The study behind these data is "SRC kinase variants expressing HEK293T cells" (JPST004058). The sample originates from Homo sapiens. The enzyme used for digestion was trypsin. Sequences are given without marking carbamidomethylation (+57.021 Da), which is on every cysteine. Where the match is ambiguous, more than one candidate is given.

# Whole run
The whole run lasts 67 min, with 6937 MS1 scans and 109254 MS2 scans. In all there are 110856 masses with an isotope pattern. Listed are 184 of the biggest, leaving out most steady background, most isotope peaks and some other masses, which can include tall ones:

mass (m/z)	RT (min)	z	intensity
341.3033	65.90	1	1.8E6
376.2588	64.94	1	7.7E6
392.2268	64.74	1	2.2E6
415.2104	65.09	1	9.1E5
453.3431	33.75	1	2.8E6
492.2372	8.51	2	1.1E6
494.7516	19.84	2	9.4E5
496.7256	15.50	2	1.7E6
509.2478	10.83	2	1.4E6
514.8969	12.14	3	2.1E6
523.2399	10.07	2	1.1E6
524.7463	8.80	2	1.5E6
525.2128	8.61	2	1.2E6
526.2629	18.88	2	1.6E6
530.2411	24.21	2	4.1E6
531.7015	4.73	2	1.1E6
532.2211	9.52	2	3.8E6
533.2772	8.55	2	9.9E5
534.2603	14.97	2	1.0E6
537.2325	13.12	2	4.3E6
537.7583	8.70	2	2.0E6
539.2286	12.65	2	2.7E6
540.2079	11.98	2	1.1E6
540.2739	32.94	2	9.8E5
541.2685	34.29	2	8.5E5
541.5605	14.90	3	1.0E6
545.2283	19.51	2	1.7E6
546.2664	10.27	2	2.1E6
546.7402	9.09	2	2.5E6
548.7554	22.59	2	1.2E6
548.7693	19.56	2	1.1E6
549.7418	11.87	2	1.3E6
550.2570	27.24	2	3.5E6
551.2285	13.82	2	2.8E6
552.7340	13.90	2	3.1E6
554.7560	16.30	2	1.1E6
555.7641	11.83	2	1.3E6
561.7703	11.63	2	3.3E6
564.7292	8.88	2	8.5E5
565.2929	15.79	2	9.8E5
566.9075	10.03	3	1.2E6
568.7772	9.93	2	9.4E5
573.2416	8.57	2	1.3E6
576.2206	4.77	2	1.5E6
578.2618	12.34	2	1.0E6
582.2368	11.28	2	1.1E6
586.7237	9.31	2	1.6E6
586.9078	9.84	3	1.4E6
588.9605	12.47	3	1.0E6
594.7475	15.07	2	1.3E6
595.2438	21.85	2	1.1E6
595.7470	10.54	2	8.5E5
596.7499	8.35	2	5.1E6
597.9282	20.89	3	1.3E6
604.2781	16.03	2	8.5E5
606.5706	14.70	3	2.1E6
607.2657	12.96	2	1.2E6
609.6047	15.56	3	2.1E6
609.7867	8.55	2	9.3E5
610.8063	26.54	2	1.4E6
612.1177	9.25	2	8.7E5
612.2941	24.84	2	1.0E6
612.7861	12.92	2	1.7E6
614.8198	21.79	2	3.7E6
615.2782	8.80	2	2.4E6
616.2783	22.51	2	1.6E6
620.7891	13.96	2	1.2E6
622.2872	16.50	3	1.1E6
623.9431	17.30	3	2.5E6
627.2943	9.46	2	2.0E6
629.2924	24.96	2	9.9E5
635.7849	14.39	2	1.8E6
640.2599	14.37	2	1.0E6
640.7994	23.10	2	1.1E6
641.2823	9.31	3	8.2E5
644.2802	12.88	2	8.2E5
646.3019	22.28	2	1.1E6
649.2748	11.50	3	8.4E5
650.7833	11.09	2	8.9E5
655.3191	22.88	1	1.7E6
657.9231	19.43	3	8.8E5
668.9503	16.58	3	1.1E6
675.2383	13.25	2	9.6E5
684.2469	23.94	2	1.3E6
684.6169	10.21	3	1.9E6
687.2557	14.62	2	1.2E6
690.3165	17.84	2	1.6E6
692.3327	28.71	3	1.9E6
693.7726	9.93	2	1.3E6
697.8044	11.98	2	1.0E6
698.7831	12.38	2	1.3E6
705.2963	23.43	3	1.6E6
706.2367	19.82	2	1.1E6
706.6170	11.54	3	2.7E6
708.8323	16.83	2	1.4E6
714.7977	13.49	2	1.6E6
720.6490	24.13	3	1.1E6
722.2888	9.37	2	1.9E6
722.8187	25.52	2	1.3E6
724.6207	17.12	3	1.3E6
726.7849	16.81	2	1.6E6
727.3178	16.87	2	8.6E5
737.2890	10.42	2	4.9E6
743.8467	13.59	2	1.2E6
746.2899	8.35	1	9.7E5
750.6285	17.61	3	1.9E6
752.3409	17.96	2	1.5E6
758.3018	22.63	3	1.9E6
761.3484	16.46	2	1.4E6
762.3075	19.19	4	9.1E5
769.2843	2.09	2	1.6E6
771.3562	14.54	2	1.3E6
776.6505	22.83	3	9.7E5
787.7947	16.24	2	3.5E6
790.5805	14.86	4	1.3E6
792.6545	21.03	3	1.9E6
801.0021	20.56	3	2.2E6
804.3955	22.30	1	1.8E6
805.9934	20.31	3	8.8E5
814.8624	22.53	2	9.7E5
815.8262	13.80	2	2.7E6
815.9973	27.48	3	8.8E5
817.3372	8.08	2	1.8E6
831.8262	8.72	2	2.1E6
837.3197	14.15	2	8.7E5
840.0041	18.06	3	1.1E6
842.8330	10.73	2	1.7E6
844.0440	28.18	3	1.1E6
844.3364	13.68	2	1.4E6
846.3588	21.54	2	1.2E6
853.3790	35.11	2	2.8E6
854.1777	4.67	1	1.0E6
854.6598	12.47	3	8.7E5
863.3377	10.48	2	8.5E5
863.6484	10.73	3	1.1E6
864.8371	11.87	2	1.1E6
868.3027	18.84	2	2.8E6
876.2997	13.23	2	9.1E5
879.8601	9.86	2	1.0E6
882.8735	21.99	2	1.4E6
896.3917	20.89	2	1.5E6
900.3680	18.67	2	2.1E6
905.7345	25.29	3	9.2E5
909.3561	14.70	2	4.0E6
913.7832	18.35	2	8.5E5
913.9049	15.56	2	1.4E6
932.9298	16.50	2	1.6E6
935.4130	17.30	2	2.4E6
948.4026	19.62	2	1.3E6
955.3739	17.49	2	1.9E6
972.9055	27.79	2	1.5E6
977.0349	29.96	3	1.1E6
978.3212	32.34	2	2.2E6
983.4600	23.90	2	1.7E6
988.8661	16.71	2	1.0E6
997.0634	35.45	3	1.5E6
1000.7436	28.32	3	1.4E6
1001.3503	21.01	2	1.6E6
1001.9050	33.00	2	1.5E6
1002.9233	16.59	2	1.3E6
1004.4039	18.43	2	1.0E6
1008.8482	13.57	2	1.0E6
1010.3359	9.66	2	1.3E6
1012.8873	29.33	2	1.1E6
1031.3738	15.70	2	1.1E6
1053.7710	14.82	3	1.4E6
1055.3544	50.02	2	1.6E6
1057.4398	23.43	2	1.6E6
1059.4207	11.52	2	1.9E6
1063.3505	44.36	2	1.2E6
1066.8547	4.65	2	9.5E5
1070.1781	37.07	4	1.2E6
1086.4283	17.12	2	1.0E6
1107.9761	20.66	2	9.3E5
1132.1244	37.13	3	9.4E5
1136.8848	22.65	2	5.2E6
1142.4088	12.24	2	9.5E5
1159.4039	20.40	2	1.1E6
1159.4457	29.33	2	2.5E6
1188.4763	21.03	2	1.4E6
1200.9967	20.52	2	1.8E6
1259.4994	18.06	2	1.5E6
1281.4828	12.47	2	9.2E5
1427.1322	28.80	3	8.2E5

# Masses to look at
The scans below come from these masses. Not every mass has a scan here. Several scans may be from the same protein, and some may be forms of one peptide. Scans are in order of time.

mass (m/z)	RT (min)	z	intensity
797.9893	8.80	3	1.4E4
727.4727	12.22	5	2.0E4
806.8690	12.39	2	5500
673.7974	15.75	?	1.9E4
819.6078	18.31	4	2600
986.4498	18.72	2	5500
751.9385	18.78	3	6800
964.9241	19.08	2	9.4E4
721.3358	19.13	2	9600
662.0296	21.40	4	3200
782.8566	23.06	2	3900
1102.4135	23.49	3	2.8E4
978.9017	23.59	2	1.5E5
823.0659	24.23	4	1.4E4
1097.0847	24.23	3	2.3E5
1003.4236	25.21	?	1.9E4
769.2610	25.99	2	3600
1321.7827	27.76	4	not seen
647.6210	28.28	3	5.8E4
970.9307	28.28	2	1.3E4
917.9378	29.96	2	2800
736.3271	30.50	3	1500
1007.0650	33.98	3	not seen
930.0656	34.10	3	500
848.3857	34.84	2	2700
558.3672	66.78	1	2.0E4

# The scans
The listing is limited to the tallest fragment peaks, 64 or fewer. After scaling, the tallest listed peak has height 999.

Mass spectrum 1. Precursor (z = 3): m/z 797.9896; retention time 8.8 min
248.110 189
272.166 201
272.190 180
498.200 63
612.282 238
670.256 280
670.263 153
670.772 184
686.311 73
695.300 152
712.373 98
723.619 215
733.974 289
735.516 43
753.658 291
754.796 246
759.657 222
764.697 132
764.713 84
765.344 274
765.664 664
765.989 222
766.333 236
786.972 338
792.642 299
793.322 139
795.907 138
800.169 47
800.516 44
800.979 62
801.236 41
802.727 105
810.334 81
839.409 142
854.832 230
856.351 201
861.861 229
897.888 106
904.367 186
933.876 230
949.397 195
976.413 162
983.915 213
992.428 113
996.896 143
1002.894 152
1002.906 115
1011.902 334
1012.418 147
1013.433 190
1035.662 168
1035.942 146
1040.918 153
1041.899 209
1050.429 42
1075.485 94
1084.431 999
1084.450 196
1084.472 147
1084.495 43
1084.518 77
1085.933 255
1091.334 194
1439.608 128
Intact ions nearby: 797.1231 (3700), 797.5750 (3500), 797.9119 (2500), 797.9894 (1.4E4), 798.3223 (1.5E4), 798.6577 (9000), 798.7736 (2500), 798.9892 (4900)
Candidate: SHSDASVGSHSSTESEHGSSS[Phospho]PR
Estimated confidence: 0.70
Also possible: SHSDASVGSHSSTESEHGSS[Phospho]SPR (0.10); SHSDASVGSHSSTESEHGS[Phospho]SSPR (0.05)
Too few site-determining ions to place the modification firmly.
Protein: Dynamin-binding protein (DNMBP, Q6XZF7)
Identified fragments under the best match:
- b5, 498.200
- y6, 670.256
- b16++, 793.322
- b9-H2O, 810.334
- y16++, 854.832
- b17++, 861.861
- y17++, 904.367
- b19++, 933.876
- b21-H3PO4++, 1011.902
- y20++, 1040.918
- y21++, 1084.431

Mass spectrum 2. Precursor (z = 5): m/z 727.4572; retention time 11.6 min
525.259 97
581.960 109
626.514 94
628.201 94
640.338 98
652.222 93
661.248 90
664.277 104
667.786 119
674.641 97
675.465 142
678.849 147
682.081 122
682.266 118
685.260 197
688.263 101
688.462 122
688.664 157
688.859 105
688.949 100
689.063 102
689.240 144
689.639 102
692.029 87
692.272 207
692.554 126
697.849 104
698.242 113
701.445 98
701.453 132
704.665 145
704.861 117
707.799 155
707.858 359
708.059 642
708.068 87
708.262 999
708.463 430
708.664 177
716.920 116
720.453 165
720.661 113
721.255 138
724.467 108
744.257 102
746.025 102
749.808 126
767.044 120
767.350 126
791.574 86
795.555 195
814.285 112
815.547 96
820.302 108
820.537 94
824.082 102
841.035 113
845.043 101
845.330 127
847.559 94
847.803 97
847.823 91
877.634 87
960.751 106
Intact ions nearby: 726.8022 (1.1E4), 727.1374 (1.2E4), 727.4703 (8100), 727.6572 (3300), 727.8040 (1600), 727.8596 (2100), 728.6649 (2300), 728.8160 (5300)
Candidate: no peptide assigned

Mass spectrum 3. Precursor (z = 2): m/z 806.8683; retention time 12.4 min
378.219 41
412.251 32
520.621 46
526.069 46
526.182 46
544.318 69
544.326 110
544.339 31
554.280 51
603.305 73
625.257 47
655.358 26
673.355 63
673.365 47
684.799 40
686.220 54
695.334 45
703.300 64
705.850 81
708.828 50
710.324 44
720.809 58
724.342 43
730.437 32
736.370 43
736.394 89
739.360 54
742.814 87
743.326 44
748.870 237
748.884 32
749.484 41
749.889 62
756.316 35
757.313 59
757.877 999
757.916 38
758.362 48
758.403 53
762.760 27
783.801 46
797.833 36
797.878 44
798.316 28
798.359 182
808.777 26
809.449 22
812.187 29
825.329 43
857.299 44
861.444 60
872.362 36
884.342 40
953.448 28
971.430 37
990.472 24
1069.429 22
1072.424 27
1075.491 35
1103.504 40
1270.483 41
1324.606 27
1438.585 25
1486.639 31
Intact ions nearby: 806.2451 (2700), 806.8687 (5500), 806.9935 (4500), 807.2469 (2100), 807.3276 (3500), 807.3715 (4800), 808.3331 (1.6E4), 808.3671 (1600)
Candidate: KLTS[Phospho]DEEGEPSGKR
Estimated confidence: 0.95
Protein: RNA polymerase-associated protein LEO1 (LEO1, Q8WVC0)
Identified fragments:
- b4-H3PO4, 412.251
- y5, 544.318
- b5, 625.257
- y6-H2O, 655.358
- y6, 673.365
- y13++, 742.814
- parent-H3PO4++, 757.877
- parent-NH3++, 798.359
- b9-H3PO4, 971.430
- b9, 1069.429
- y10, 1103.504
- y11, 1270.483
- b13, 1438.585

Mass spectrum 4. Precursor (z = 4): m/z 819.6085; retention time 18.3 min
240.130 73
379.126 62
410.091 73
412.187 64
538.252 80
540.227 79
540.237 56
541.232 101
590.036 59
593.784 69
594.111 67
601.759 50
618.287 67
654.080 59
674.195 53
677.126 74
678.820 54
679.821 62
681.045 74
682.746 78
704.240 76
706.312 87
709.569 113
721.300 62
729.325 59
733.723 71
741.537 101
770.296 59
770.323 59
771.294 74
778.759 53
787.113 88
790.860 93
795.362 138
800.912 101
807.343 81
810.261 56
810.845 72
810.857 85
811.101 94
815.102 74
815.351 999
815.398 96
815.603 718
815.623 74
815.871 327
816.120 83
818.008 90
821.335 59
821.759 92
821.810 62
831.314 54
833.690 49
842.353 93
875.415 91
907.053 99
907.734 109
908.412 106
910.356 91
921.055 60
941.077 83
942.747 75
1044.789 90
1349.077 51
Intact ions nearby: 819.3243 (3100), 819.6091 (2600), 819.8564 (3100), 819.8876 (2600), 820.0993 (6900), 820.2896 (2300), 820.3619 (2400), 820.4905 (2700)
Candidate: none found

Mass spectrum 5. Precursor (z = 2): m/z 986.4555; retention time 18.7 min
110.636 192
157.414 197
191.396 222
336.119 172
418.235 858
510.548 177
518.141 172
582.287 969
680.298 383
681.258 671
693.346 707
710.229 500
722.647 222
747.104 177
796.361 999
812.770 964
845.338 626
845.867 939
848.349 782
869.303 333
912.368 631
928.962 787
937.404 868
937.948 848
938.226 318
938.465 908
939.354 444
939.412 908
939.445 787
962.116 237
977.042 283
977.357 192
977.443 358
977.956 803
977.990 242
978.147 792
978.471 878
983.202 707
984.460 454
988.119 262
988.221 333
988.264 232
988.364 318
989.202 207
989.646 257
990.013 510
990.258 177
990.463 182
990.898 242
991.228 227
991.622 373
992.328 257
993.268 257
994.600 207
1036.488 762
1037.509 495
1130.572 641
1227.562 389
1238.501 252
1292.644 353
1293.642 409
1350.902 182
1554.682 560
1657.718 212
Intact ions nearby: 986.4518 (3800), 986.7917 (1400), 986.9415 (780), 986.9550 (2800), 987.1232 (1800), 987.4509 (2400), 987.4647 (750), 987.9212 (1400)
Candidate: KDAPTS[Phospho]PASVASSSSTPSSK
Estimated confidence: 0.75
Also possible: KDAPT[Phospho]SPASVASSSSTPSSK (0.15)
Too few site-determining ions to place the modification firmly.
Protein: Transducin-like enhancer protein 3 (TLE3, Q04726)
Identified fragments under the best match:
- y4, 418.235
- b6-H3PO4, 582.287
- y7, 693.346
- b8, 848.349
- y10, 938.465
- parent-H2O++, 977.443
- parent-NH3++, 977.956
- y11, 1037.509
- y14, 1292.644
- y14 iso1, 1293.642
- b16, 1554.682
- y17, 1657.718

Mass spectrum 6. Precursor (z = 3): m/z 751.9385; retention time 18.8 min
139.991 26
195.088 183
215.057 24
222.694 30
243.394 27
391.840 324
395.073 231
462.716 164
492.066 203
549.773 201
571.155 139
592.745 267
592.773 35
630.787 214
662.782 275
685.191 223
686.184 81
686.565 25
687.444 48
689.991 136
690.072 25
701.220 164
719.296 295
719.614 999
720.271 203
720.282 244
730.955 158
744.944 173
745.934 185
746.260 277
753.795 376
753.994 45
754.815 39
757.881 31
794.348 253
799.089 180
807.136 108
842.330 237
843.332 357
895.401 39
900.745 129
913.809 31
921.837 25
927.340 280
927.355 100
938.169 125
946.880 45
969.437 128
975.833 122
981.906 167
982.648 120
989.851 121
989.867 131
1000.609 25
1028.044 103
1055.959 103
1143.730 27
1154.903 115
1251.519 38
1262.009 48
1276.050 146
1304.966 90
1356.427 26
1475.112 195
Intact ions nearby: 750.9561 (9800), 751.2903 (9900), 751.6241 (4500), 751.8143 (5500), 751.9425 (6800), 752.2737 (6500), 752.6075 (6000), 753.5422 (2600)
Candidate: M[Oxidation]QNT[Phospho]DDEERPQLS[Phospho]DDER
Estimated confidence: 0.90
Protein: RNA polymerase-associated protein LEO1 (LEO1, Q8WVC0)
Identified fragments:
- b4, 571.155
- y10++, 662.782
- b5, 686.184
- y5, 701.220
- parent-H2O+++, 745.934
- parent-NH3+++, 746.260
- y13++, 842.330
- b15++, 975.833
- y15++, 989.851

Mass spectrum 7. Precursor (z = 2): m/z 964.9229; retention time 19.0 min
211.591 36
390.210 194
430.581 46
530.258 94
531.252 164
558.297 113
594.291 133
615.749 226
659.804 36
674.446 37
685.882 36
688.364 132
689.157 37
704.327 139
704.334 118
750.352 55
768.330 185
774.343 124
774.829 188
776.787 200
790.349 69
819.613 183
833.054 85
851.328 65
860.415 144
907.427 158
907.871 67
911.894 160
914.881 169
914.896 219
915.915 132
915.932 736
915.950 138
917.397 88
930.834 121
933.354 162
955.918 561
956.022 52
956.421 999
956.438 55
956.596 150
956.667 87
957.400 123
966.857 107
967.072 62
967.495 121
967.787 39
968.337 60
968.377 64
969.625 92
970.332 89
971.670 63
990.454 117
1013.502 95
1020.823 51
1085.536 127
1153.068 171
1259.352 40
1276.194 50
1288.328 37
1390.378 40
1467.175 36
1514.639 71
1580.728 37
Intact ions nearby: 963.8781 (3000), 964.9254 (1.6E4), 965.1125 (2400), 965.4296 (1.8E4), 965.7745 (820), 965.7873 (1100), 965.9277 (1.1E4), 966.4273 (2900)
Candidate: ERESSANNSVS[Phospho]PSESLR
Estimated confidence: 0.30
Also possible: ERESSANNS[Phospho]VSPSESLR (0.20)
Too few site-determining ions to place the modification firmly.
Protein: Transducin-like enhancer protein 3 (TLE3, Q04726), if the peptide is right
Identified fragments under the best match:
- y6, 688.364
- b7, 774.343
- parent-H3PO4++, 915.932
- parent-H2O++, 955.918
- parent-NH3++, 956.421
- b9-H2O, 957.400
- y14, 1514.639

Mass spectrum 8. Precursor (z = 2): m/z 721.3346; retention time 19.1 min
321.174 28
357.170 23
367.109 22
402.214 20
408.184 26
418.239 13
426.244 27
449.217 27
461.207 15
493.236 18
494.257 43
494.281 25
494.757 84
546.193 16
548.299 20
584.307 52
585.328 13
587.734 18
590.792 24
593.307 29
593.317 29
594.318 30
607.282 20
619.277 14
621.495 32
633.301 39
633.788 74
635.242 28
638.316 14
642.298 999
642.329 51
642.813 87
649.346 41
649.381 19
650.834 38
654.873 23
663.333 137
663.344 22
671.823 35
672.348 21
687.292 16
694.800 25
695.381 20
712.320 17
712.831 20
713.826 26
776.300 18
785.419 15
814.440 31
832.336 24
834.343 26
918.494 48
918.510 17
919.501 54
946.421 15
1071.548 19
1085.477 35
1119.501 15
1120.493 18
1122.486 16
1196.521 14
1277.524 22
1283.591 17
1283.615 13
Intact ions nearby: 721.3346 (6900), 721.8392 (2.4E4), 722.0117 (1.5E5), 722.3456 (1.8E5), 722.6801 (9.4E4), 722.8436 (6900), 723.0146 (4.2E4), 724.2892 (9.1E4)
Candidate: SAPTS[Phospho]PTATNISSK
Estimated confidence: 0.90
Protein: Inactive tyrosine-protein kinase PEAK1 (PEAK1, Q9H792)
Identified fragments:
- y3, 321.174
- b4, 357.170
- y8-H2O++, 402.214
- y10-H3PO4++, 494.257
- y5, 548.299
- y12-H3PO4++, 593.307
- y12-H2O++, 633.301
- y12-NH3++, 633.788
- int(PTS[Phospho]PTA), 635.242
- y12++, 642.298
- y6, 649.346
- parent-H3PO4++, 672.348
- parent-H2O++, 712.320
- parent-NH3++, 712.831
- y9, 918.494
- y9 iso1, 919.501
- y10, 1085.477
- b13-H2O, 1277.524
- y12, 1283.591

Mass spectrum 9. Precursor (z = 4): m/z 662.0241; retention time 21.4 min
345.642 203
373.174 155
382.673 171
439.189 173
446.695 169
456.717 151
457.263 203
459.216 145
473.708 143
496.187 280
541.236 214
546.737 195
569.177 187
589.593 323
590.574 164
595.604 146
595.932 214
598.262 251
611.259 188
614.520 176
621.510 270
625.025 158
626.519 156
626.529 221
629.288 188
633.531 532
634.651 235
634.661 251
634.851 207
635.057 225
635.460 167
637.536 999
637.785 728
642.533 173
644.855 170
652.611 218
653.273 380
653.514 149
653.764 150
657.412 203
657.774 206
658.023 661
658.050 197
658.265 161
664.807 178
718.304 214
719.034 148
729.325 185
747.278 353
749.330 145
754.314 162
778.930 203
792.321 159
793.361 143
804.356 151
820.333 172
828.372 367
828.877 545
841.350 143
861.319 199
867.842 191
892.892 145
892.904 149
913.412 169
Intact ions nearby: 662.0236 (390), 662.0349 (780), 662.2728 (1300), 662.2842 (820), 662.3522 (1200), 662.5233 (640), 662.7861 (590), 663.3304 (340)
Candidate: GS[Phospho]HISQGNEAEEREEPWDHTEK
Estimated confidence: 0.50
Also possible: GSHIS[Phospho]QGNEAEEREEPWDHTEK (0.40)
Too few site-determining ions to place the modification firmly.
Protein: BRCA1-A complex subunit RAP80 (UIMC1, Q96RL1)
Identified fragments under the best match:
- b9-H3PO4++, 446.695
- y7++, 456.717
- b11-H3PO4++, 546.737
- y14+++, 595.604
- b12-H3PO4++, 611.259
- y5, 629.288
- parent-H3PO4++++, 637.536
- parent-H3PO4++++ iso1, 637.785
- y16+++, 652.611
- parent-NH3++++, 657.774
- b7, 747.278
- y13++, 828.372
- y13++ iso1, 828.877
- b8, 861.319
- y14++, 892.892

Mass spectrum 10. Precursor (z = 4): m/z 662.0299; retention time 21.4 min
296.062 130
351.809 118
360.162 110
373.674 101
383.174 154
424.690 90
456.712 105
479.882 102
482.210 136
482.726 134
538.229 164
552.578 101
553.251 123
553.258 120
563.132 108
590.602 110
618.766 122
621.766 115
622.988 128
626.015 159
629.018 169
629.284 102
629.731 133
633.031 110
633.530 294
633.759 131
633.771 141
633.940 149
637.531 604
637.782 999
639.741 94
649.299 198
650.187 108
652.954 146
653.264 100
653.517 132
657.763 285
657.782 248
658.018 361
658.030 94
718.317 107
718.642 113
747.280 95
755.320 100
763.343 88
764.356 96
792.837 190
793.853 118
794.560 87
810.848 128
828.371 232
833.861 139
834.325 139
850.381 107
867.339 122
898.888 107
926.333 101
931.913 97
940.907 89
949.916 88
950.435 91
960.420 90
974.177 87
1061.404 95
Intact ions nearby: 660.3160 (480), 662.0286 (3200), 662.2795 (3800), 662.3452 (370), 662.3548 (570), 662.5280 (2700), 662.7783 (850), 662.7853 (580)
Candidate: GS[Phospho]HISQGNEAEEREEPWDHTEK
Estimated confidence: 0.45
Also possible: GSHIS[Phospho]QGNEAEEREEPWDHTEK (0.45)
Too few site-determining ions to place the modification firmly.
Protein: BRCA1-A complex subunit RAP80 (UIMC1, Q96RL1)
Identified fragments under the best match:
- y7++, 456.712
- b10-H3PO4++, 482.210
- y13+++, 552.578
- y5, 629.284
- parent-H3PO4++++, 637.531
- parent-H3PO4++++ iso1, 637.782
- b7-H3PO4, 649.299
- parent-NH3++++, 657.763
- parent-NH3++++ iso1, 658.018
- b7, 747.280
- b8-H3PO4, 763.343
- y12++, 792.837
- y13++, 828.371
- b15++, 867.339
- y15-H2O++, 940.907
- y15++, 949.916
- b10, 1061.404

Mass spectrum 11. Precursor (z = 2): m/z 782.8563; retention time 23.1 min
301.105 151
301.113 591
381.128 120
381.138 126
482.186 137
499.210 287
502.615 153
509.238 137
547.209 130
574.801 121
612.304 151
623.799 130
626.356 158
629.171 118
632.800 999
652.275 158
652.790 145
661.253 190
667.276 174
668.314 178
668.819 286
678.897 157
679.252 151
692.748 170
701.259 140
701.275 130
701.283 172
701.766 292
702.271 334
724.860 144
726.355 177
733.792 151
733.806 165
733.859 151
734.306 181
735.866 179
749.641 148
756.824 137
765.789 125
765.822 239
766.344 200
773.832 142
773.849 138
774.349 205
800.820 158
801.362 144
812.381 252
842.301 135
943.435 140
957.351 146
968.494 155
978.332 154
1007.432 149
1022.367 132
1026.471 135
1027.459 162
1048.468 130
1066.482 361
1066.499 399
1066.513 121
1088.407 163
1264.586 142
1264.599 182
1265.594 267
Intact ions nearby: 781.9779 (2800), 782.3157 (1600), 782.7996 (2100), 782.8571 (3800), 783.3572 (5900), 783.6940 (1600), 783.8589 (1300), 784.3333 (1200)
Candidate: NDAPTPGTSTT[Phospho]PGLR
Estimated confidence: 0.65
Also possible: NDAPTPGTST[Phospho]TPGLR (0.15); NDAPTPGTS[Phospho]TTPGLR (0.05)
Too few site-determining ions to place the modification firmly.
Protein: Transducin-like enhancer protein 3 (TLE3, Q04726)
Identified fragments under the best match:
- b3, 301.113
- b4-NH3, 381.138
- b5-NH3, 482.186
- b5, 499.210
- y12-H2O++, 623.799
- y6-H3PO4, 626.356
- y12++, 632.800
- y13++, 668.314
- y13++ iso1, 668.819
- parent-H3PO4++, 733.859
- parent-H2O++, 773.849
- parent-NH3++, 774.349
- y10-H2O, 1048.468
- y10, 1066.499
- y12, 1264.599
- y12 iso1, 1265.594

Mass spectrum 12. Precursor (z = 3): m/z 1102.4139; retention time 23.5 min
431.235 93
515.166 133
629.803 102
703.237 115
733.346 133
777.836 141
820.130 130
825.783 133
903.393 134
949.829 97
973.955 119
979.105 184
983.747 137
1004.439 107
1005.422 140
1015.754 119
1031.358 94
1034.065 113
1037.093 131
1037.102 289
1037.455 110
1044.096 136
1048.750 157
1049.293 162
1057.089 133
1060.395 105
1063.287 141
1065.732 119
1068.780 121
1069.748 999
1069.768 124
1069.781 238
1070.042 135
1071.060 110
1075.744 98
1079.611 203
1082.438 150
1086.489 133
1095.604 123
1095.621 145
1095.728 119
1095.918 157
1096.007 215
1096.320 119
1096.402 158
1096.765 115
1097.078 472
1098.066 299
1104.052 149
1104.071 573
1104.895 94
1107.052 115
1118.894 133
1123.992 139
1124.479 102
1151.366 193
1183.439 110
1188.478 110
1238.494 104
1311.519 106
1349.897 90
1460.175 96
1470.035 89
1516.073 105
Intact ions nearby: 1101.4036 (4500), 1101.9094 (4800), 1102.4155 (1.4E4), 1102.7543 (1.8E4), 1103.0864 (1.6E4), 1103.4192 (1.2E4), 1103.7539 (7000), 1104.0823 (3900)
Candidate: M[Oxidation]QNT[Phospho]DDEERPQLS[Phospho]DDERQQLS[Phospho]EEEK
Estimated confidence: 0.50
Protein: RNA polymerase-associated protein LEO1 (LEO1, Q8WVC0), if the peptide is right
Identified fragments:
- b6-H3PO4, 703.237
- b16-H2O++, 1031.358
- parent-H3PO4+++, 1069.748
- parent-H2O+++, 1096.402
- y17++, 1123.992
- y18++, 1188.478

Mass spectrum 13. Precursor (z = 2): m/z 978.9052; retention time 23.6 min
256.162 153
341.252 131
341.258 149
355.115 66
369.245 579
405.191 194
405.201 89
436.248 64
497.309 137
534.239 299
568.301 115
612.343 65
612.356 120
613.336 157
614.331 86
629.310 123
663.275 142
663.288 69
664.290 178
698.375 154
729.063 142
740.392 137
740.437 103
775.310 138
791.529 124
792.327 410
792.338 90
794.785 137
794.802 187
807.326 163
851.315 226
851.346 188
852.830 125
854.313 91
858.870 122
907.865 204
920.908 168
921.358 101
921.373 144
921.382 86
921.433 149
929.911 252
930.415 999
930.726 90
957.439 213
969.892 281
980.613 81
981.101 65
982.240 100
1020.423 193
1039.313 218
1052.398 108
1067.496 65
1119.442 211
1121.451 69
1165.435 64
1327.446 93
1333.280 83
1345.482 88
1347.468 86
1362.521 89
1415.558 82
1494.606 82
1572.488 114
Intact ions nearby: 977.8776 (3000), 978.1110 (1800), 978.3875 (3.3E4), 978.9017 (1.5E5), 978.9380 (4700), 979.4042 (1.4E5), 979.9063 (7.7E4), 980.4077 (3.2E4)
Candidate: none found

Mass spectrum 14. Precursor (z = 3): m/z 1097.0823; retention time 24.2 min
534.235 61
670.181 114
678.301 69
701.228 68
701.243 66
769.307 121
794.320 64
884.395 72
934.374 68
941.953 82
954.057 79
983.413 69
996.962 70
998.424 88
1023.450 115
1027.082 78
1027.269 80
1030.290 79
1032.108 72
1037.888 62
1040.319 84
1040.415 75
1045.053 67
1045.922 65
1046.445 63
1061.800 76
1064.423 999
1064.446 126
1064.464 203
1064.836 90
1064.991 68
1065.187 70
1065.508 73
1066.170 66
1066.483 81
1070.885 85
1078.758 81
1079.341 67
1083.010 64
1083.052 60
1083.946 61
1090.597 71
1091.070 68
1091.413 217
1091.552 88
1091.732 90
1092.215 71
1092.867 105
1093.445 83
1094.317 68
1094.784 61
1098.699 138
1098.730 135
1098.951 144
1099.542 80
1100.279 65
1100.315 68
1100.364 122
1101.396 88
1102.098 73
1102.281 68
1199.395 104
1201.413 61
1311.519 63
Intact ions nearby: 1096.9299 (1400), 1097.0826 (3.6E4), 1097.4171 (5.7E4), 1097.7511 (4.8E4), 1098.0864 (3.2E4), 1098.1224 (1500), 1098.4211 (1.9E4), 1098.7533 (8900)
Candidate: MQNT[Phospho]DDEERPQLS[Phospho]DDERQQLS[Phospho]EEEK
Estimated confidence: 0.30
Protein: RNA polymerase-associated protein LEO1 (LEO1, Q8WVC0), if the peptide is right
Identified fragments:
- y4, 534.235
- b5, 670.181
- y10++, 678.301
- y5, 701.243
- b12++, 769.307
- y16++, 1045.922
- parent-H3PO4+++, 1064.423
- parent-H2O+++, 1091.070
- parent-NH3+++, 1091.413
- b17-H2O++, 1101.396
- b9, 1199.395

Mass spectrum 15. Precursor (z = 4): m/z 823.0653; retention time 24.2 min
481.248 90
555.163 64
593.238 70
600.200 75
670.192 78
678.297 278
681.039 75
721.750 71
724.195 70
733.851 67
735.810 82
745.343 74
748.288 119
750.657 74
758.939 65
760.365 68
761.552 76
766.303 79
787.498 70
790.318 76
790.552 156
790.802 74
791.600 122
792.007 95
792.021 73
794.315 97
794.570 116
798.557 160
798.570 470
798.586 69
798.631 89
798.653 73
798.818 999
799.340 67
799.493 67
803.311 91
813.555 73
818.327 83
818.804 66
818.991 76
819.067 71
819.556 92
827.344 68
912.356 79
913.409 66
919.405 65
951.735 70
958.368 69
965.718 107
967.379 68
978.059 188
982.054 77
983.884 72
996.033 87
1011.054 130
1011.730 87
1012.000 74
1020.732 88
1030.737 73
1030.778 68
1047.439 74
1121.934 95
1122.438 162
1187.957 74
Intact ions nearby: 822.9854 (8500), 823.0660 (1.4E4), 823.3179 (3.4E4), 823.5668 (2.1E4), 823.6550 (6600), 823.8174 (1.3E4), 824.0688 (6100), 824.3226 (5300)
Candidate: not identified

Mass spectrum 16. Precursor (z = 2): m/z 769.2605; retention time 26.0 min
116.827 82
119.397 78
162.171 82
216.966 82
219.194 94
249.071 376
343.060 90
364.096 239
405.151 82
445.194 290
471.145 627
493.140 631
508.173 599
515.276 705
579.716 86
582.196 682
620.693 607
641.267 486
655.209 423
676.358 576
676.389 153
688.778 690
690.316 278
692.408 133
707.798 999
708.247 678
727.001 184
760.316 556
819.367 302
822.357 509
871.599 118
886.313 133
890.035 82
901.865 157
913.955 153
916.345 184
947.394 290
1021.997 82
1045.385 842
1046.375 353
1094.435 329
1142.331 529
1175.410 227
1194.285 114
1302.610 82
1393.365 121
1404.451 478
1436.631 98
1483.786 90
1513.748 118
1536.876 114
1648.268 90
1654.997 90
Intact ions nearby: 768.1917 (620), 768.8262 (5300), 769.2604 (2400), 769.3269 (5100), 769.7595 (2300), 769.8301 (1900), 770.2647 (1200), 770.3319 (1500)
Candidate: YVIS[Phospho]DEEEEDDD
Estimated confidence: 0.90
Protein: RNA polymerase-associated protein LEO1 (LEO1, Q8WVC0)
Identified fragments:
- y2, 249.071
- y3, 364.096
- y4, 493.140
- b7, 916.345
- b8-H3PO4, 947.394
- b8, 1045.385
- b11, 1404.451

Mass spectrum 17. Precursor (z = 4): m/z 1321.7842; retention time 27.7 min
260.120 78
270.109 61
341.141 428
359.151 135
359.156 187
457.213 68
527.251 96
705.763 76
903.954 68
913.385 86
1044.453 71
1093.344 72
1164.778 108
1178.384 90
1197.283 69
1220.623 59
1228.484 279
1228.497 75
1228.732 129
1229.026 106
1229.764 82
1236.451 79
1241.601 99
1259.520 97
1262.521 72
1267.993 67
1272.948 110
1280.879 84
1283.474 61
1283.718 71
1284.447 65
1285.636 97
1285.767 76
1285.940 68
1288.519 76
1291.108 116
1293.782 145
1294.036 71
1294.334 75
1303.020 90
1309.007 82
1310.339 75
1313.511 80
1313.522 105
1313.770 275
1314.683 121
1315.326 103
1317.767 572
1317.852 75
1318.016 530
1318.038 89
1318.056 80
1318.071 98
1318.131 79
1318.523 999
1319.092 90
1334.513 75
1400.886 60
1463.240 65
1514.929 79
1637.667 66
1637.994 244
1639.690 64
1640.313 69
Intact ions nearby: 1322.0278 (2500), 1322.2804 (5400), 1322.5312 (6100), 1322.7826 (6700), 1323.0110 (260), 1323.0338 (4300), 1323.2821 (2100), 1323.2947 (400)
Candidate: no peptide assigned

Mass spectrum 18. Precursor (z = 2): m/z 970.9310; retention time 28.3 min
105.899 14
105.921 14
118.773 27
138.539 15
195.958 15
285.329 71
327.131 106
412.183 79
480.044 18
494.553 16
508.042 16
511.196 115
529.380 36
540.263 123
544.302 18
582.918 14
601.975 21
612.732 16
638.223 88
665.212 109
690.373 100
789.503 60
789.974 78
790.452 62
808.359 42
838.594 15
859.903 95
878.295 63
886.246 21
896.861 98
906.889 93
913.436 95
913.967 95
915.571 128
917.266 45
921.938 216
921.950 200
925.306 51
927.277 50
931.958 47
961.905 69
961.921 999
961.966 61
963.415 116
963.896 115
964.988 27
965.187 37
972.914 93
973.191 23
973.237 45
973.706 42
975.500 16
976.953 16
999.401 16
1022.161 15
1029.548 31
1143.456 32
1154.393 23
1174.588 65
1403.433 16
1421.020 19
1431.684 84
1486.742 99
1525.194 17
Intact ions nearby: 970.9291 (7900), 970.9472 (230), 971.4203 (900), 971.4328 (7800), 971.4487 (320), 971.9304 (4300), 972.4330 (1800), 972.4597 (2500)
Candidate: EVNS[Phospho]QEEEEEELLRK
Estimated confidence: 0.90
Protein: BRCA1-A complex subunit RAP80 (UIMC1, Q96RL1)
Identified fragments:
- b4-H3PO4, 412.183
- y4, 529.380
- b5, 638.223
- b7-H2O, 878.295
- parent-H3PO4++, 921.938
- parent-H2O++, 961.921
- b9, 1154.393
- y9, 1174.588
- y11, 1431.684

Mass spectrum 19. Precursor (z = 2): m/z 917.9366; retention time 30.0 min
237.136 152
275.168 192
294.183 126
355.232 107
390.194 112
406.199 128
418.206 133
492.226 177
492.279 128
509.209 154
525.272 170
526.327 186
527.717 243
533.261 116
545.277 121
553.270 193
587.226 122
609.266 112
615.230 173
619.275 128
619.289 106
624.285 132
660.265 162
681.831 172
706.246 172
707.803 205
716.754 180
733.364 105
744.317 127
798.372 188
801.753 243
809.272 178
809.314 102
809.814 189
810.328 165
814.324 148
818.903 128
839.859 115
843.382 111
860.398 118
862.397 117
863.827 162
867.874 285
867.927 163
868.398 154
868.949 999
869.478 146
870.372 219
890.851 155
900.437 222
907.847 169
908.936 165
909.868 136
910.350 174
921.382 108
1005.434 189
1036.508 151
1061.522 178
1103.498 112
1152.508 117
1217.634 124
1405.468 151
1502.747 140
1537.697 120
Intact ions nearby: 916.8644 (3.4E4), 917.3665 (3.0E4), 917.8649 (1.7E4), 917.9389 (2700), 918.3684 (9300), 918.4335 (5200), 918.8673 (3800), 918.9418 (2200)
Candidate: HVILS[Phospho]GSTEVISNEGGR
Estimated confidence: 0.45
Also possible: HVILSGS[Phospho]TEVISNEGGR (0.40)
Too few site-determining ions to place the modification firmly.
Protein: Inactive tyrosine-protein kinase PEAK1 (PEAK1, Q9H792)
Identified fragments under the best match:
- b2, 237.136
- y4, 418.206
- y6, 619.275
- parent-H3PO4++, 868.949
- parent-H2O++, 908.936
- y10, 1061.522
- b10, 1103.498

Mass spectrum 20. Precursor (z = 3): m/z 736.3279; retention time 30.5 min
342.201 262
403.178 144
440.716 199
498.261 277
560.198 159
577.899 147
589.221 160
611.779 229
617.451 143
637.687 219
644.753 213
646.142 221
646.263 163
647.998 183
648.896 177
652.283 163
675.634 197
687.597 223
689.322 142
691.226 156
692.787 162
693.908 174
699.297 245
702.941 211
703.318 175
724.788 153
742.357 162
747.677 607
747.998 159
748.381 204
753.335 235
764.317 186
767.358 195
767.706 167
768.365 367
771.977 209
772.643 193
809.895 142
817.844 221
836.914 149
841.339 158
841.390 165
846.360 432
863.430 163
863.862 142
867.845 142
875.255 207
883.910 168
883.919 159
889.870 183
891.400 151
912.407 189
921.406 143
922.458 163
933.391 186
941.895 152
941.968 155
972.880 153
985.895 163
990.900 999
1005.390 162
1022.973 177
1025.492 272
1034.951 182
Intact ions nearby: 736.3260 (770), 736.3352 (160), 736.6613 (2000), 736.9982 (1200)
Candidate: LIDSSGSASVLTHS[Phospho]SS[Phospho]GNSLK
Estimated confidence: 0.15
Also possible: LIDSSGSASVLTHSS[Phospho]S[Phospho]GNSLK (0.15); LIDSSGSASVLTHS[Phospho]S[Phospho]SGNSLK (0.15); LIDSSGSASVLTHS[Phospho]SSGNS[Phospho]LK (0.10)
Too few site-determining ions to place the modification firmly.
Protein: Oxysterol-binding protein-related protein 9 (OSBPL9, Q96SU4), if the peptide is right
Identified fragments under the best match:
- b3, 342.201
- b5-H2O, 498.261
- y10++, 589.221
- y15++, 817.844
- y8-H3PO4, 841.339
- y16++, 846.360
- y17++, 889.870
- y18++, 933.391
- y19++, 990.900

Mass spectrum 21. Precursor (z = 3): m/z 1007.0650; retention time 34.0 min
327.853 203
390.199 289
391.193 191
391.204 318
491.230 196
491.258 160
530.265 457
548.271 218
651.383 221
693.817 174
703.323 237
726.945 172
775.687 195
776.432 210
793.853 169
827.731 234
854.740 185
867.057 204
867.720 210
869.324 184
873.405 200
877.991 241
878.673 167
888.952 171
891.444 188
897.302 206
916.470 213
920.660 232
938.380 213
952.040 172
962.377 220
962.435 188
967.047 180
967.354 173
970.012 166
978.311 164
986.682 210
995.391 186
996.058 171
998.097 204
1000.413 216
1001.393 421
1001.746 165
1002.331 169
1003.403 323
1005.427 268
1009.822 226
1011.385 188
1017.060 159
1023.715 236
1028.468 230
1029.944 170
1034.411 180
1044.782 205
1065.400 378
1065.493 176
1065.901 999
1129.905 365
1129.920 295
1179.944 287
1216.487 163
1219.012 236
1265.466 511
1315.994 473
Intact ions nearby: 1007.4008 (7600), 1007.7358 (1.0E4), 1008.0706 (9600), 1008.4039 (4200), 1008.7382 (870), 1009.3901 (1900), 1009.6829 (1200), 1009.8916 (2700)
Candidate: VTDVMICAGASGVS[Phospho]SCM[Oxidation]GDS[Phospho]GGPLVCQK
Estimated confidence: 0.10
Also possible: VTDVMICAGASGVSS[Phospho]CM[Oxidation]GDS[Phospho]GGPLVCQK (0.10); VTDVMICAGAS[Phospho]GVSSCM[Oxidation]GDS[Phospho]GGPLVCQK (0.10)
Too few site-determining ions to place the modification firmly.
Protein: Chymotrypsinogen B (P00767, Bos taurus), a common contaminant, if the peptide is right
Identified fragments under the best match:
- parent-NH3+++, 1001.393
- y20++, 1065.400

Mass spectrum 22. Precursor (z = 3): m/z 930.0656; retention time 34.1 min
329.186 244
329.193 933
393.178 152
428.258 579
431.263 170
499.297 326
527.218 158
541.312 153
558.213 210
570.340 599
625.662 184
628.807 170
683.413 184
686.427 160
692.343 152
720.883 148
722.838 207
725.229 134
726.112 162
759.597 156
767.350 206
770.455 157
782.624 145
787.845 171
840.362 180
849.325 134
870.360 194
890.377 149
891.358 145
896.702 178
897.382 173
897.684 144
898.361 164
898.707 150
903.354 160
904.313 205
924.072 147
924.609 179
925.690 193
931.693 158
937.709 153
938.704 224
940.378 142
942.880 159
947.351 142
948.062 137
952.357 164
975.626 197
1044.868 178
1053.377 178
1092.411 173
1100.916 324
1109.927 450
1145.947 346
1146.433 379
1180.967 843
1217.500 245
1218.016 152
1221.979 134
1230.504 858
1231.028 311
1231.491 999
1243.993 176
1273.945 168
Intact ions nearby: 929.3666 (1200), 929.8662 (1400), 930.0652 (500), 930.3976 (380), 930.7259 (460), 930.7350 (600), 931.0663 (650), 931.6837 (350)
Candidate: RIMEETS[Phospho]GMEEEEEEESIAAVPGR
Estimated confidence: 0.50
Also possible: RIMEET[Phospho]SGMEEEEEEESIAAVPGR (0.25)
Too few site-determining ions to place the modification firmly.
Protein: Bromodomain adjacent to zinc finger domain protein 2A (BAZ2A, Q9UIF9), if the peptide is right
Identified fragments under the best match:
- y3, 329.193
- y4, 428.258
- y5, 499.297
- b9++, 558.213
- y6, 570.340
- y7, 683.413
- y8, 770.455
- parent-H2O+++, 924.072
- b17-NH3++, 1044.868
- b17++, 1053.377
- b18-H2O++, 1100.916
- b18++, 1109.927
- b20++, 1180.967
- b21-NH3++, 1221.979
- b21++, 1230.504

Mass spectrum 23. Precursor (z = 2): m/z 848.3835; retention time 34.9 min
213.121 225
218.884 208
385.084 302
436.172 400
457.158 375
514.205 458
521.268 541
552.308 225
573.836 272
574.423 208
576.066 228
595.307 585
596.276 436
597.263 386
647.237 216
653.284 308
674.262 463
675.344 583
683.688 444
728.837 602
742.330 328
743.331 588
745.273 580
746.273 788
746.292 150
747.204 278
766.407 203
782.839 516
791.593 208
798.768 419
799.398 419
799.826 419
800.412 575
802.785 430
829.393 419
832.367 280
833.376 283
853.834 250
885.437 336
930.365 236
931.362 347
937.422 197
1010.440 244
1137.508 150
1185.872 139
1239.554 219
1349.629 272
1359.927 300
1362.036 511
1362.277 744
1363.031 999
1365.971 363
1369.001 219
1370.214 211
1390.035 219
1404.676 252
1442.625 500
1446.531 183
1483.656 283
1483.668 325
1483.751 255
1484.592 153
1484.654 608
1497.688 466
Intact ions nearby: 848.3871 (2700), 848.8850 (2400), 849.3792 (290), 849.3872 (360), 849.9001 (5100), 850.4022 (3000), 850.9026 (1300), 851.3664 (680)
Candidate: NMTPY[Phospho]RSPPPYVPP
Estimated confidence: 0.45
Also possible: NMTPYRS[Phospho]PPPYVPP (0.40)
Too few site-determining ions to place the modification firmly.
Protein: Dystroglycan 1 (DAG1, Q14118)
Identified fragments under the best match:
- y2, 213.121
- b8++, 514.205
- b12++, 742.330
- y7, 766.407
- y13-NH3++, 782.839
- parent-H3PO4++, 799.398
- b7, 930.365
- y11, 1349.629
- b12, 1483.656

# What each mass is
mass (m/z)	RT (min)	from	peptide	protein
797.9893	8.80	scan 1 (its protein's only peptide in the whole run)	SHSDASVGSHSSTESEHGSSS[Phospho]PR (site uncertain)	DNMBP (rests on one peptide)
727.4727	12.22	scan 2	unknown	-
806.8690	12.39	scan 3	KLTS[Phospho]DEEGEPSGKR	LEO1
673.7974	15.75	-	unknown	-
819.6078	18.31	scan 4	unknown	-
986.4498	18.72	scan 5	KDAPTS[Phospho]PASVASSSSTPSSK (site uncertain)	TLE3
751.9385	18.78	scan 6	M[Oxidation]QNT[Phospho]DDEERPQLS[Phospho]DDER	LEO1
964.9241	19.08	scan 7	ERESSANNSVS[Phospho]PSESLR (only a guess)	TLE3, if the peptide is right
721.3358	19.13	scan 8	SAPTS[Phospho]PTATNISSK	PEAK1
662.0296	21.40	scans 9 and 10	GS[Phospho]HISQGNEAEEREEPWDHTEK (site uncertain)	UIMC1
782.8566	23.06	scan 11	NDAPTPGTSTT[Phospho]PGLR (site uncertain)	TLE3
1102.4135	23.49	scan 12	M[Oxidation]QNT[Phospho]DDEERPQLS[Phospho]DDERQQLS[Phospho]EEEK (only a guess)	LEO1, if the peptide is right
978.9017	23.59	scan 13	unknown	-
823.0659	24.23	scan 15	unknown	-
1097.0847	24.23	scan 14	MQNT[Phospho]DDEERPQLS[Phospho]DDERQQLS[Phospho]EEEK (only a guess)	LEO1, if the peptide is right
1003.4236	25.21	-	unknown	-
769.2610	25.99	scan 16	YVIS[Phospho]DEEEEDDD	LEO1
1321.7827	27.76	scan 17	unknown	-
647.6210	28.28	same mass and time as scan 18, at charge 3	EVNS[Phospho]QEEEEEELLRK	UIMC1
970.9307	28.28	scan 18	EVNS[Phospho]QEEEEEELLRK	UIMC1
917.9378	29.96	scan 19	HVILS[Phospho]GSTEVISNEGGR (site uncertain)	PEAK1
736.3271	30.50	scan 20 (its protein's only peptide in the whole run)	LIDSSGSASVLTHS[Phospho]SS[Phospho]GNSLK (only a guess)	OSBPL9, if the peptide is right (rests on one peptide)
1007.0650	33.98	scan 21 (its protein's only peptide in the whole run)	VTDVMICAGASGVS[Phospho]SCM[Oxidation]GDS[Phospho]GGPLVCQK (only a guess)	Chymotrypsinogen B (P00767) of Bos taurus, a contaminant, if the peptide is right (rests on one peptide)
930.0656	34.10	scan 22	RIMEETS[Phospho]GMEEEEEEESIAAVPGR (uncertain)	BAZ2A, if the peptide is right
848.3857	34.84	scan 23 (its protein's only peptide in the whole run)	NMTPY[Phospho]RSPPPYVPP (site uncertain)	DAG1 (rests on one peptide)
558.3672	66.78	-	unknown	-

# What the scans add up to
- Scans 3, 6 and 16: 3 peptides of RNA polymerase-associated protein LEO1 (LEO1, Q8WVC0). These scans cover residues 185-201, 627-640 and 655-666 of its 666 residues. Scans 12 and 14 may belong here too.
- Scans 5 and 11: 2 peptides of Transducin-like enhancer protein 3 (TLE3, Q04726). These scans cover residues 281-300 and 324-338 of its 772 residues. Scan 7 may belong here too.
- Scans 8 and 19: 2 peptides of Inactive tyrosine-protein kinase PEAK1 (PEAK1, Q9H792). These scans cover residues 208-224 and 568-581 of its 1746 residues.
- Scans 9, 10 and 18: 2 peptides of BRCA1-A complex subunit RAP80 (UIMC1, Q96RL1). These scans cover residues 98-112 and 167-188 of its 719 residues.